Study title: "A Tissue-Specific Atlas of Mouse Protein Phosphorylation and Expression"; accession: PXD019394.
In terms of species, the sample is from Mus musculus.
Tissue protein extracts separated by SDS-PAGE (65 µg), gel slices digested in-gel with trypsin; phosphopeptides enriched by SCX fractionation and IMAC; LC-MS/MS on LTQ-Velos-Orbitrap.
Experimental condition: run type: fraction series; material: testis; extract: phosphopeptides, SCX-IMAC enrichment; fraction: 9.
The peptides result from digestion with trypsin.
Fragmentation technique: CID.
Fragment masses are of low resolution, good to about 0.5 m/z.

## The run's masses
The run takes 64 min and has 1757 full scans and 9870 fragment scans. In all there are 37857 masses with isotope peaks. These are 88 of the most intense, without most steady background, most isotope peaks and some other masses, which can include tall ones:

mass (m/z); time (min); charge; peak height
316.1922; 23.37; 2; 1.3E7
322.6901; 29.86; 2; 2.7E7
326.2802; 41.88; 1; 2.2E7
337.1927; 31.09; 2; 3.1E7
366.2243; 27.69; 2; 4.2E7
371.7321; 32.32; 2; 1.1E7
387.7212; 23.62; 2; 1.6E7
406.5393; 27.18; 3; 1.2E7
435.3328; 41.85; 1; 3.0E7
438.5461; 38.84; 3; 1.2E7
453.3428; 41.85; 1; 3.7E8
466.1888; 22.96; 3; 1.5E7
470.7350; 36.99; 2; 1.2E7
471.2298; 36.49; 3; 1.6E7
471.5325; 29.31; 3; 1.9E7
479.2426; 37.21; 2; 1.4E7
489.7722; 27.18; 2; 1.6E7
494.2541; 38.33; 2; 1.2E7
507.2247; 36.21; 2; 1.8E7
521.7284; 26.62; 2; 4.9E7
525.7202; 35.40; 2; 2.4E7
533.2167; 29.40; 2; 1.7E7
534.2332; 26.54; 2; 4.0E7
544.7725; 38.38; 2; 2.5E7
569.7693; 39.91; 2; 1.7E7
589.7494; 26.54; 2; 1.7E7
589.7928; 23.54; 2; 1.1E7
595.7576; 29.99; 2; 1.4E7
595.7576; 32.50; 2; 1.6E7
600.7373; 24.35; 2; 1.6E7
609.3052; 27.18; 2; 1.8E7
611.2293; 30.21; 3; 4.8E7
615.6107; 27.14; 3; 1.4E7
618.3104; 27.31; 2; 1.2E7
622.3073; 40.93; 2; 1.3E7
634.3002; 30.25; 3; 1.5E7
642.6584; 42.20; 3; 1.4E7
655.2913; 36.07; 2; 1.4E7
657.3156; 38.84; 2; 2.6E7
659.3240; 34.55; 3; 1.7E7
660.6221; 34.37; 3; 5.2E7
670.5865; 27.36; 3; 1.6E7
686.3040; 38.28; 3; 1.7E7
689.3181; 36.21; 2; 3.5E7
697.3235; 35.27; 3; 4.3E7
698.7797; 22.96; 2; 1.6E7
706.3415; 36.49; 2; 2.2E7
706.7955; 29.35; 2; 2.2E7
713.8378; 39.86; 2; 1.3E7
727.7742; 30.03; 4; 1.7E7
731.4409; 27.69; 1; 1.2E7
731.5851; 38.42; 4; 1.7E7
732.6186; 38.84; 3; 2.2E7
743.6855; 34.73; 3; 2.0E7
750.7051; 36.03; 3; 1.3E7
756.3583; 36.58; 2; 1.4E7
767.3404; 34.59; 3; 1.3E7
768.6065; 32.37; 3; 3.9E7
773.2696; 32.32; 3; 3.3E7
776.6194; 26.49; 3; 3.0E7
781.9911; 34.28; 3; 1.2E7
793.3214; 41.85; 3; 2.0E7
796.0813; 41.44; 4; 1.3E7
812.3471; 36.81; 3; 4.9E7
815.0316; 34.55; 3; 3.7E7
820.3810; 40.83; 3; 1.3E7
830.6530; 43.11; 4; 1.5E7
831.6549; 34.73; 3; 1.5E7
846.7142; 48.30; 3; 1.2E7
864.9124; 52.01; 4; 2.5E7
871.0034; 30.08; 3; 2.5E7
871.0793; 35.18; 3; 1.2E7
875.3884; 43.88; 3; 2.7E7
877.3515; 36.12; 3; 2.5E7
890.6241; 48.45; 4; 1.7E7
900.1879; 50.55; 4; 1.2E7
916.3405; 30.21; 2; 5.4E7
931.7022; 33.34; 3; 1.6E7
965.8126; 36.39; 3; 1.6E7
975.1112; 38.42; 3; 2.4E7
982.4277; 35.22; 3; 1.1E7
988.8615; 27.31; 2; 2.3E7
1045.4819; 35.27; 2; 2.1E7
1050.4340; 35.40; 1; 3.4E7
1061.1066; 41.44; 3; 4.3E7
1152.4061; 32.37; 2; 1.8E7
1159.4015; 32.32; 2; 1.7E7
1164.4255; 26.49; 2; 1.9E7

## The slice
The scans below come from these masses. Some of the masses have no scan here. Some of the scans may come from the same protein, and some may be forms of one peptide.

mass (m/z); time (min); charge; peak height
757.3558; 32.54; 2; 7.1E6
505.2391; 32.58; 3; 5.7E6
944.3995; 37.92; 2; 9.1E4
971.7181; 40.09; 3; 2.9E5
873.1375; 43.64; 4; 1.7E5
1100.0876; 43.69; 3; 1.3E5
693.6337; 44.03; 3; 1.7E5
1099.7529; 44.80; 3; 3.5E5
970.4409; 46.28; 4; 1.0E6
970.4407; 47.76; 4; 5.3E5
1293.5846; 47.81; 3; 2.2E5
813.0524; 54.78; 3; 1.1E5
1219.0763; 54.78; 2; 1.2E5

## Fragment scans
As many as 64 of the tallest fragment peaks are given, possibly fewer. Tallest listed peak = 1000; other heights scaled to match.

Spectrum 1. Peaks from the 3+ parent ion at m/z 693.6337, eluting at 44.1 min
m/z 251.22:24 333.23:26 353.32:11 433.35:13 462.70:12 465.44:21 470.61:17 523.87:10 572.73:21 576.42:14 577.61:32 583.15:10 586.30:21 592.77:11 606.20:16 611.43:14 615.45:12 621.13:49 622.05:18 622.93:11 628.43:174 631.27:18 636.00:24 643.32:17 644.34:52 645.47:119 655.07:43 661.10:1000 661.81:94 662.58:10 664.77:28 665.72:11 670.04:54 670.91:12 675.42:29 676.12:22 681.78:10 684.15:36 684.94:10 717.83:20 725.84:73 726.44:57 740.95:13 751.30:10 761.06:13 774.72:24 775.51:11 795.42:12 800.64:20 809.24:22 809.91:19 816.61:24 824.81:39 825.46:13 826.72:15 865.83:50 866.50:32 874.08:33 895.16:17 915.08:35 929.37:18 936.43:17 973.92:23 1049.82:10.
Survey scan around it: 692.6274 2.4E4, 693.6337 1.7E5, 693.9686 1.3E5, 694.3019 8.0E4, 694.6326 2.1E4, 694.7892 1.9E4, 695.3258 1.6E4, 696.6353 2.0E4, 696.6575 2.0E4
Possible peptides: {"HLLS(+79.97)PLS(+79.97)IQHQC(+57.02)GDSAR": 0.98}
Protein: Centrosomal protein of 72 kDa (Cep72, Q9D3R3)
Marked peaks:
ion	m/z
b2	251.22
y10++	586.30
y11-H3PO4++	621.13
b5	628.43
parent-H3PO4+++	661.10
y11++	670.04
y13-H3PO4++	725.84
b13++	816.61
b14-H3PO4++	824.81
b14++	874.08
y15++	915.08

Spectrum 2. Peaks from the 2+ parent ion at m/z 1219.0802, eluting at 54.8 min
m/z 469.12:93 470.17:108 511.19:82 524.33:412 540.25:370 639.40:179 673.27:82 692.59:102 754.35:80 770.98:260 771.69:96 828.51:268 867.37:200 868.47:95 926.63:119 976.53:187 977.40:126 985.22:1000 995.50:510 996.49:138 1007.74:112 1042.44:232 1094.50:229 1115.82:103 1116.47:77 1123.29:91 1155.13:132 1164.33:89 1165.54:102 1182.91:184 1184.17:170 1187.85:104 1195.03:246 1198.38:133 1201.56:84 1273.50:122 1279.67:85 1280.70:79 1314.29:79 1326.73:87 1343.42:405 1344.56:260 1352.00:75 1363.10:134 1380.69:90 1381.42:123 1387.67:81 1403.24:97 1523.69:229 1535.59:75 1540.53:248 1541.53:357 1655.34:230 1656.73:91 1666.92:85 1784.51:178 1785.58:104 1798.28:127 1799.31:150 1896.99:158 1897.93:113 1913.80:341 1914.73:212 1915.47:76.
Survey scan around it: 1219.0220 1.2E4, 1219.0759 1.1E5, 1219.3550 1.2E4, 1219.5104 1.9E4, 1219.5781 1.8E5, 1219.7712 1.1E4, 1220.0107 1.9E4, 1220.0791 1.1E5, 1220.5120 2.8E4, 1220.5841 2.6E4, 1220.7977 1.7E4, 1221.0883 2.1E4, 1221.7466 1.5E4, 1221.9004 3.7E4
Possible peptides: {"(-17.03)-QLEDAIEDC(+57.02)TNAVKLDDTYIK": 0.99}
Protein: DnaJ homolog subfamily C member 7 (Dnajc7, Q9QYI3)
Marked peaks:
ion	m/z
b4	469.12
y4	524.33
b5	540.25
y5	639.40
y13++	770.98
y14++	828.51
y7	867.37
y7 isotope	868.47
y17++	985.22
y8	995.50
y8 isotope	996.49
y18++	1042.44
y9	1094.50
y10	1165.54
y11	1279.67
y11 isotope	1280.70
b12	1343.42
b12 isotope	1344.56
y12	1380.69
y13-NH3	1523.69
y13	1540.53
b17	1913.80
b17 isotope	1914.73

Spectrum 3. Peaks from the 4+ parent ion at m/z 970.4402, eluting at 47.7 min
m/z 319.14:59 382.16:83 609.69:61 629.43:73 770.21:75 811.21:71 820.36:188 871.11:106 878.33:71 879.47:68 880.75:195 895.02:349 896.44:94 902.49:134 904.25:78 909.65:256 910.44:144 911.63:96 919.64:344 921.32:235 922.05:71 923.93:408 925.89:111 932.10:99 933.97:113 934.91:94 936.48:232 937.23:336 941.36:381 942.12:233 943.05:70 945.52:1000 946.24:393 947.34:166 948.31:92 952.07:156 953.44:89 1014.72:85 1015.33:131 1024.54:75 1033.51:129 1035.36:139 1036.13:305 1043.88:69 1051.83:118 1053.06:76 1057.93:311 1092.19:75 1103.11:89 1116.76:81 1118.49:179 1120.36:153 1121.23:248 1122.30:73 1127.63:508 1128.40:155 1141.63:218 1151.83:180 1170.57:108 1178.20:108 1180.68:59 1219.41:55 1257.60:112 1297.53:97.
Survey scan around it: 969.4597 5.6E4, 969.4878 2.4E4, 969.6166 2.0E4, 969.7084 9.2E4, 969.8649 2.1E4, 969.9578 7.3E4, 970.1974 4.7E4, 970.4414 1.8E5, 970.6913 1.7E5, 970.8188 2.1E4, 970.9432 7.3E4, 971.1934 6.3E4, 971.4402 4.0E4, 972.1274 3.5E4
Possible peptides: {"ADGPS(+79.97)SLEDSLSRQDGLEGQSQVALSHSEALEAEER picked at isotope +1": 0.40, "ADGPSS(+79.97)LEDSLSRQDGLEGQSQVALSHSEALEAEER picked at isotope +1": 0.35, "ADGPSS(+79.97)LEDSLSRQ(+0.98)DGLEGQSQVALSHSEALEAEER": 0.05, "ADGPSSLEDSLS(+79.97)RQDGLEGQSQVALSHSEALEAEER picked at isotope +1": 0.05}
Protein: Centrosomal protein of 72 kDa (Cep72, Q9D3R3)
Marked peaks, taking the likeliest candidate:
ion	m/z
y11++	629.43
y16++	878.33
y24+++	880.75
y25+++	909.65
b10-H3PO4	941.36
y28+++	1014.72
y9	1033.51
y19++	1035.36
y29+++	1057.93
y20++	1092.19
y21++ or b22-H3PO4++	1120.36
b12-H3PO4	1141.63
y10	1170.57
y22++	1178.20
b23++	1219.41
y11	1257.60
b13-H3PO4	1297.53

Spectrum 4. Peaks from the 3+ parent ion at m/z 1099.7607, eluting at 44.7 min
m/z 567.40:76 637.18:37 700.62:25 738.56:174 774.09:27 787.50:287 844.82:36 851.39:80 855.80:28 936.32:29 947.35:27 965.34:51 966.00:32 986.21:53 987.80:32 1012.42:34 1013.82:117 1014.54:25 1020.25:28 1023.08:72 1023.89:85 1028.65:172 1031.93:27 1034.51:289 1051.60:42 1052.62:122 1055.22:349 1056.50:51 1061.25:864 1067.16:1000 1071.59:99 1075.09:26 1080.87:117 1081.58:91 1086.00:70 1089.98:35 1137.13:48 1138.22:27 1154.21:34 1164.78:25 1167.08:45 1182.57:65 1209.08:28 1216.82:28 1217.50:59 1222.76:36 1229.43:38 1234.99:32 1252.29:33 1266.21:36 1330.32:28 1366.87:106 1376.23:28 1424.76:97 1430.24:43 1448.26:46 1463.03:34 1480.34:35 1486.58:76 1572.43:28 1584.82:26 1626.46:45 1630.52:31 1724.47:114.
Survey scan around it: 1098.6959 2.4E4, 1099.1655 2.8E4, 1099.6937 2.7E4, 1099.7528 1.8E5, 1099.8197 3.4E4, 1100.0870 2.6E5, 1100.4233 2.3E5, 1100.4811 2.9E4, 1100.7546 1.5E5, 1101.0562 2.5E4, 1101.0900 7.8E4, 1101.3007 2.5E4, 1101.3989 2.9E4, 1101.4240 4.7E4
Possible peptides: {"GPAGS(+79.97)PC(+57.02)EEGDDVEEDGTS(+79.97)DLRDEASSVTR": 0.25, "GPAGS(+79.97)PC(+57.02)EEGDDVEEDGTSDLRDEASS(+79.97)VTR": 0.20, "GPAGS(+79.97)PC(+57.02)EEGDDVEEDGTSDLRDEAS(+79.97)SVTR": 0.20, "GPAGS(+79.97)PC(+57.02)EEGDDVEEDGT(+79.97)SDLRDEASSVTR": 0.15}
The peaks do not settle the modification site.
Protein: Zinc finger CCCH domain-containing protein 18 (Zc3h18, Q0P678), if the peptide is right
Marked peaks, taking the likeliest candidate:
ion	m/z
y10++	567.40
y14-H3PO4++	738.56
y14++	787.50
y15++	844.82
b9-H2O	947.35
b9	965.34
y18++	1023.89
y19-H3PO4++	1031.93
parent-H3PO4+++	1067.16
y19++ or y29+++	1080.87
y21++	1167.08
y22-H3PO4++	1182.57
b22++	1217.50
b12	1252.29
y24-H2O++ or b25-NH3++	1366.87
y25++	1424.76
b16-H3PO4	1626.46
b16	1724.47

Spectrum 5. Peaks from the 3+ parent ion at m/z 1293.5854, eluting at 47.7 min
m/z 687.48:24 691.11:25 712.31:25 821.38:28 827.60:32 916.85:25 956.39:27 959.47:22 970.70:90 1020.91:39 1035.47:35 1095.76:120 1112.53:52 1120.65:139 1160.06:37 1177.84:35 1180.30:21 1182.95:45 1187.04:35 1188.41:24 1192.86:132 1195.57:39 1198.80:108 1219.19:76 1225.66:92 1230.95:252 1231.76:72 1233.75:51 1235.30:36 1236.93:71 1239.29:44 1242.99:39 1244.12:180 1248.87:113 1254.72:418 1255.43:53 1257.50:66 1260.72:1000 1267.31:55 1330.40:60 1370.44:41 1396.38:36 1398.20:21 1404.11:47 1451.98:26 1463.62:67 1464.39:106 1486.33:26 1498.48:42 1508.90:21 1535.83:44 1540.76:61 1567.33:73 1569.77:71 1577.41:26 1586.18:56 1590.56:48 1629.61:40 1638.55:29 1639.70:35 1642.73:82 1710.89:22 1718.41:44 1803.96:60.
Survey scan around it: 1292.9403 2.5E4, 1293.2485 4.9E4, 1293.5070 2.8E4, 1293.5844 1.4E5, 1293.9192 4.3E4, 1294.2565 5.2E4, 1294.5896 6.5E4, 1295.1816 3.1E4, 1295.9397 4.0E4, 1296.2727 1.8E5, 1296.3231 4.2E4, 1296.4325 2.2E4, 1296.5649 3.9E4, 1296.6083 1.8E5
Possible peptides: {"ADGPS(+79.97)SLEDSLSRQDGLEGQSQVALSHSEALEAEER picked at isotope +1": 0.40, "ADGPSS(+79.97)LEDSLSRQDGLEGQSQVALSHSEALEAEER picked at isotope +1": 0.35, "ADGPS(+79.97)SLEDSLSRQ(+0.98)DGLEGQSQVALSHSEALEAEER": 0.10}
Protein: Centrosomal protein of 72 kDa (Cep72, Q9D3R3), if the peptide is right
Marked peaks, taking the likeliest candidate:
ion	m/z
y19++	1035.47
y21++ or b22-H3PO4++	1120.65
y34-H3PO4+++	1198.80
b23++	1219.19
y34-H2O+++ or y34-NH3+++	1225.66
b24++	1254.72
y11	1257.50
parent-H3PO4+++	1260.72
y27++	1463.62
y30++	1642.73
b17-H3PO4	1710.89

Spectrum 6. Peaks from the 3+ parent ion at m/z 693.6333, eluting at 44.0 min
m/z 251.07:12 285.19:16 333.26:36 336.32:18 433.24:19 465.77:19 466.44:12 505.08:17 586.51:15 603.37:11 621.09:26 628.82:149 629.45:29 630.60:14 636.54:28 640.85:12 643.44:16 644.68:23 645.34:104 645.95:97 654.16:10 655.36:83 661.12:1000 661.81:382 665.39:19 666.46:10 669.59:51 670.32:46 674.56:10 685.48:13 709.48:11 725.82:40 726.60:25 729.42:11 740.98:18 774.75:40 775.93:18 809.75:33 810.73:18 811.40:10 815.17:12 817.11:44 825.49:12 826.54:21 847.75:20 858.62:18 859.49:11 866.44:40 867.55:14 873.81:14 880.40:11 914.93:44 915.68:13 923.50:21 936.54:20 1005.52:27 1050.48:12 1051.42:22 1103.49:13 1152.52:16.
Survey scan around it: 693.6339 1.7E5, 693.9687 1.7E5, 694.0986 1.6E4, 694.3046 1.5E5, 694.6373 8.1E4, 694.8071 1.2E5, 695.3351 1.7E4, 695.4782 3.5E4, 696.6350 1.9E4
Possible peptides: {"HLLS(+79.97)PLS(+79.97)IQHQC(+57.02)GDSAR": 0.99}
Protein: Centrosomal protein of 72 kDa (Cep72, Q9D3R3)
Marked peaks:
ion	m/z
y11-H3PO4++	621.09
parent-H3PO4+++	661.12
y13-H3PO4++	725.82
y13++	774.75
y15++	914.93
b8-H3PO4	923.50
b9-H3PO4	1051.42

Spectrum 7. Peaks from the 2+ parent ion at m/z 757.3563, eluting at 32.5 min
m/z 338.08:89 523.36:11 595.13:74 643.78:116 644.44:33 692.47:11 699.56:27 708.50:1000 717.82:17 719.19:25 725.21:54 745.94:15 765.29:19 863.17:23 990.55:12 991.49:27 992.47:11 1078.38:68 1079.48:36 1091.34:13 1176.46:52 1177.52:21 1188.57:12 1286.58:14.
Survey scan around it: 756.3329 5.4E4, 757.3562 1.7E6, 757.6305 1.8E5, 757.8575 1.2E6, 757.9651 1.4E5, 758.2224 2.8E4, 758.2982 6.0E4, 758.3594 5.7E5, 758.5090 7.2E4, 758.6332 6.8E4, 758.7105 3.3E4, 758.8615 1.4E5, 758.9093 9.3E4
Possible peptides: {"LNPVVKNES(+79.97)DYR": 0.99}
Protein: Centrosomal protein of 72 kDa (Cep72, Q9D3R3)
Marked peaks:
ion	m/z
y2	338.08
b5	523.36
y10++	643.78
parent-H3PO4++	708.50
y6-H3PO4	765.29
y6	863.17
y7	991.49
y8-H3PO4	992.47
b10-H3PO4	1078.38
b10-H3PO4 isotope	1079.48
y9-H3PO4	1091.34
b10	1176.46
b10 isotope	1177.52
y10-H3PO4	1188.57

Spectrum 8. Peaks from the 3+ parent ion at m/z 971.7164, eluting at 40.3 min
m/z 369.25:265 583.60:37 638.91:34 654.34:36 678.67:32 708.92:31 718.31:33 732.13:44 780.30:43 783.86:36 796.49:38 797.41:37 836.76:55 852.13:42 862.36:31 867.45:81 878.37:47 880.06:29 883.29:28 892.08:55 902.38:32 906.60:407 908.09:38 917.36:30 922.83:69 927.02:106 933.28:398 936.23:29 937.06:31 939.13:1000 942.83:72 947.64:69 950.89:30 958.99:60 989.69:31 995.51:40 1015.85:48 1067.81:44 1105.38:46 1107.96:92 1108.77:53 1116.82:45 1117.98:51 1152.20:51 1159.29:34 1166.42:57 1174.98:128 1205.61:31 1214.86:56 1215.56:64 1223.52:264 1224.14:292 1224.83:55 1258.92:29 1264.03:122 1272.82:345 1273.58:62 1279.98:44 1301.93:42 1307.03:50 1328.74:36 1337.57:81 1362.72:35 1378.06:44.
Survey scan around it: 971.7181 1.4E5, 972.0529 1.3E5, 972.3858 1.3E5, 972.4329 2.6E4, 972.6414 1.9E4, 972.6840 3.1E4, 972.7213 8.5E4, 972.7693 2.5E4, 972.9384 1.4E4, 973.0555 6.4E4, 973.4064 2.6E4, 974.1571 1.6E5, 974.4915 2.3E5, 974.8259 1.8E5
Possible peptides: {"KKNPWS(+79.97)DSESDVS(+79.97)S(+79.97)NESNVDVPPR": 0.15, "KKNPWSDSES(+79.97)DVS(+79.97)S(+79.97)NESNVDVPPR": 0.10, "KKNPWS(+79.97)DSES(+79.97)DVS(+79.97)SNESNVDVPPR": 0.10, "KKNPWS(+79.97)DSES(+79.97)DVSS(+79.97)NESNVDVPPR": 0.10}
The peaks do not settle the modification site.
Protein: DNA topoisomerase 2-alpha (Top2a, Q01320), if the peptide is right
Marked peaks, taking the likeliest candidate:
ion	m/z
y3	369.25
b5	654.34
y13++	780.30
y7	796.49
b15-H3PO4++	902.38
parent-H3PO4+++	939.13
b16++	1015.85
y20++ or b20++	1223.52
b21-H2O++	1264.03
b21++ or b22-H3PO4++	1272.82
y22-H3PO4++	1279.98
b11-NH3	1337.57

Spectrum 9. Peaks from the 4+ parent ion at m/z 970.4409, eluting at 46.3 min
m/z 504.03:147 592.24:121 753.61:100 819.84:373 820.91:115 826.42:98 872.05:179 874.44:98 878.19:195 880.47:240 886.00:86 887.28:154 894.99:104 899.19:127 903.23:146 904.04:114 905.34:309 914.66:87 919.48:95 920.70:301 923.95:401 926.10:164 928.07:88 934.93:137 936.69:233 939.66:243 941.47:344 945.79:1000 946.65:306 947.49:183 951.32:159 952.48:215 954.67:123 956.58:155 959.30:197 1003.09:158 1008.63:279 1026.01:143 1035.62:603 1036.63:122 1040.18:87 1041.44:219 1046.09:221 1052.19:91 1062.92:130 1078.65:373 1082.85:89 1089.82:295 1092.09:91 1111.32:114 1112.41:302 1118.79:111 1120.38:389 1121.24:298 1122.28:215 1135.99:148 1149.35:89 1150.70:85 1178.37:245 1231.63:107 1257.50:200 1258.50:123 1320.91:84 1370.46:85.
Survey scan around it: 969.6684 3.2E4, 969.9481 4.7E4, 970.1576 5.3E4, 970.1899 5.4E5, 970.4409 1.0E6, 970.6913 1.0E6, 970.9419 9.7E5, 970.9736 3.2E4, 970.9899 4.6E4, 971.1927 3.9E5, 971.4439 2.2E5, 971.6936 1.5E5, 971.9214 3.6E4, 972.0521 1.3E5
Possible peptides: {"ADGPS(+79.97)SLEDSLSRQDGLEGQSQVALSHSEALEAEER picked at isotope +1": 0.25, "ADGPSSLEDSLS(+79.97)RQDGLEGQSQVALSHSEALEAEER picked at isotope +1": 0.25, "ADGPSS(+79.97)LEDSLSRQDGLEGQSQVALSHSEALEAEER picked at isotope +1": 0.25, "ADGPSSLEDS(+79.97)LSRQDGLEGQSQVALSHSEALEAEER picked at isotope +1": 0.05}
The peaks do not settle the modification site.
Protein: Centrosomal protein of 72 kDa (Cep72, Q9D3R3)
Marked peaks, taking the likeliest candidate:
ion	m/z
b15++	819.84
b17++	905.34
b18-H3PO4++	920.70
b10-H3PO4	941.47
parent-H3PO4++++	945.79
b9	952.48
y19++	1035.62
y20++	1092.09
y21++ or b22-H3PO4++	1120.38
y22++	1178.37
y34+++	1231.63
y11	1257.50
y11 isotope	1258.50

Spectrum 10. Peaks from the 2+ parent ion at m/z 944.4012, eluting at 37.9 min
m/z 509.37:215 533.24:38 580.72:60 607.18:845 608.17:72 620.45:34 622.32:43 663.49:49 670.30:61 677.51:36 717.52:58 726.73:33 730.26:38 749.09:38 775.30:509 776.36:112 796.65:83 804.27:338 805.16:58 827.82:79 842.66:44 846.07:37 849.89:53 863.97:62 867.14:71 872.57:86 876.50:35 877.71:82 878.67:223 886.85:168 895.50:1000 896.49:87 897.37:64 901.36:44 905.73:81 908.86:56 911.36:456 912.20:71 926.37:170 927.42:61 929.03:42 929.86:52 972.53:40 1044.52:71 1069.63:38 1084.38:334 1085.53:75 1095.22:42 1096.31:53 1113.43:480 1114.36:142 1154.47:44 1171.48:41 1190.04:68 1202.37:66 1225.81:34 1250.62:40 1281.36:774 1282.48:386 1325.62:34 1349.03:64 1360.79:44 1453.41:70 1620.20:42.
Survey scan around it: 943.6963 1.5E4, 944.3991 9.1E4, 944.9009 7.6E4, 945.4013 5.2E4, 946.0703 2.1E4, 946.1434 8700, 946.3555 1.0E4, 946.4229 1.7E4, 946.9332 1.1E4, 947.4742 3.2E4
Possible peptides: {"(-17.03)-QRS(+79.97)GDPAPPDSPSWEAK": 0.99}
Protein: Splicing factor, arginine/serine-rich 19 (Scaf1, Q5U4C3)
Marked peaks:
ion	m/z
y4	533.24
b5	607.18
b5 isotope	608.17
y5	620.45
b7-H3PO4	677.51
y6	717.52
b7	775.30
b7 isotope	776.36
y7	804.27
y7 isotope	805.16
b8	872.57
parent-H3PO4++	895.50
y8-H2O	901.36
b10	1084.38
b10 isotope	1085.53
y10	1113.43
y10 isotope	1114.36
b11-NH3	1154.47
b11	1171.48
y12	1281.36
y12 isotope	1282.48

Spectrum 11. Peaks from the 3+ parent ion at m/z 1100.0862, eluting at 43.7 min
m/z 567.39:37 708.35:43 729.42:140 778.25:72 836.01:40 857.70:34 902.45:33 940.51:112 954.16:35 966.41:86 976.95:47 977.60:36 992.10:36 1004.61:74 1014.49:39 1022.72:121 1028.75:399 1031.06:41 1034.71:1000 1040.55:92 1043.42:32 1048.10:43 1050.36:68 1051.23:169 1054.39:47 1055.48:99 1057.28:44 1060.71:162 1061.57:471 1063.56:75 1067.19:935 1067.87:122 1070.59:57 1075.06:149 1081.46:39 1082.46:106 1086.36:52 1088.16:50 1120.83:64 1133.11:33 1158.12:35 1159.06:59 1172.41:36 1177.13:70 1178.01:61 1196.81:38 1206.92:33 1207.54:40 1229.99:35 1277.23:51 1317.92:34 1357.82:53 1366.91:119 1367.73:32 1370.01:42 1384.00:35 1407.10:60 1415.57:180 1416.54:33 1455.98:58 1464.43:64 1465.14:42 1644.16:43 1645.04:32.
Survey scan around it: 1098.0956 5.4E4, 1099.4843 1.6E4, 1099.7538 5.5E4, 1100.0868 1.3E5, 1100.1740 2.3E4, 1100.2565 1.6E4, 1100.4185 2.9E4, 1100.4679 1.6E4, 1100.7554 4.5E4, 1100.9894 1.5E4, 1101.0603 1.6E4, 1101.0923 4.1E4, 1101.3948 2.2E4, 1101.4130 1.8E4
Possible peptides: {"GPAGSPC(+57.02)EEGDDVEEDGT(+79.97)SDLRDEAS(+79.97)SVTR picked at isotope +1": 0.15, "GPAGSPC(+57.02)EEGDDVEEDGT(+79.97)S(+79.97)DLRDEASSVTR picked at isotope +1": 0.15, "GPAGSPC(+57.02)EEGDDVEEDGT(+79.97)SDLRDEASS(+79.97)VTR picked at isotope +1": 0.15, "GPAGSPC(+57.02)EEGDDVEEDGTS(+79.97)DLRDEAS(+79.97)SVTR picked at isotope +1": 0.10}
The peaks do not settle the modification site.
Protein: Zinc finger CCCH domain-containing protein 18 (Zc3h18, Q0P678), if the peptide is right
Marked peaks, taking the likeliest candidate:
ion	m/z
y12++	708.35
y15-H3PO4++	836.01
y16-H2O++	940.51
b21-H3PO4++	1050.36
b11	1057.28
y18++	1063.56
parent-H3PO4+++	1067.19
y9-H2O	1082.46
y19++	1120.83
y21-H3PO4++	1158.12
b12	1172.41
y21++	1206.92
y24-H3PO4++	1366.91
y12	1415.57
y12 isotope	1416.54

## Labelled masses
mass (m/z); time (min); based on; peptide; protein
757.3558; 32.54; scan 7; LNPVVKNES(+79.97)DYR; Cep72
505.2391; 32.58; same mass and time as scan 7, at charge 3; LNPVVKNES(+79.97)DYR; Cep72
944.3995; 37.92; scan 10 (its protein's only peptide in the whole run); (-17.03)-QRS(+79.97)GDPAPPDSPSWEAK; Scaf1 (rests on one peptide)
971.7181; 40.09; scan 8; KKNPWS(+79.97)DSESDVS(+79.97)S(+79.97)NESNVDVPPR (only a guess); Top2a, if the peptide is right
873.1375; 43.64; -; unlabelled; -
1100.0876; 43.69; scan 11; GPAGSPC(+57.02)EEGDDVEEDGT(+79.97)SDLRDEAS(+79.97)SVTR picked at isotope +1 (only a guess); Zc3h18, if the peptide is right
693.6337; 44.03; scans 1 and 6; HLLS(+79.97)PLS(+79.97)IQHQC(+57.02)GDSAR; Cep72
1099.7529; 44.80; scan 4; GPAGS(+79.97)PC(+57.02)EEGDDVEEDGTS(+79.97)DLRDEASSVTR (only a guess); Zc3h18, if the peptide is right
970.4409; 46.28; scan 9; ADGPS(+79.97)SLEDSLSRQDGLEGQSQVALSHSEALEAEER picked at isotope +1 (site uncertain); Cep72
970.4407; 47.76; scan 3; ADGPS(+79.97)SLEDSLSRQDGLEGQSQVALSHSEALEAEER picked at isotope +1 (modification uncertain); Cep72
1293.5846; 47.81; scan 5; ADGPS(+79.97)SLEDSLSRQDGLEGQSQVALSHSEALEAEER picked at isotope +1 (only a guess); Cep72, if the peptide is right
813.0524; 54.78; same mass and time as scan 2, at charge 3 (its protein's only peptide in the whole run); (-17.03)-QLEDAIEDC(+57.02)TNAVKLDDTYIK; Dnajc7 (rests on one peptide)
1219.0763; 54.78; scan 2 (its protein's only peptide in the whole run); (-17.03)-QLEDAIEDC(+57.02)TNAVKLDDTYIK; Dnajc7 (rests on one peptide)

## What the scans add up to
- Scans 1, 3, 6, 7 and 9: 3 peptides of Centrosomal protein of 72 kDa (Cep72, Q9D3R3). These scans cover residues 109-120, 233-249 and 355-390 of its 646 residues. Scan 5 may belong here too.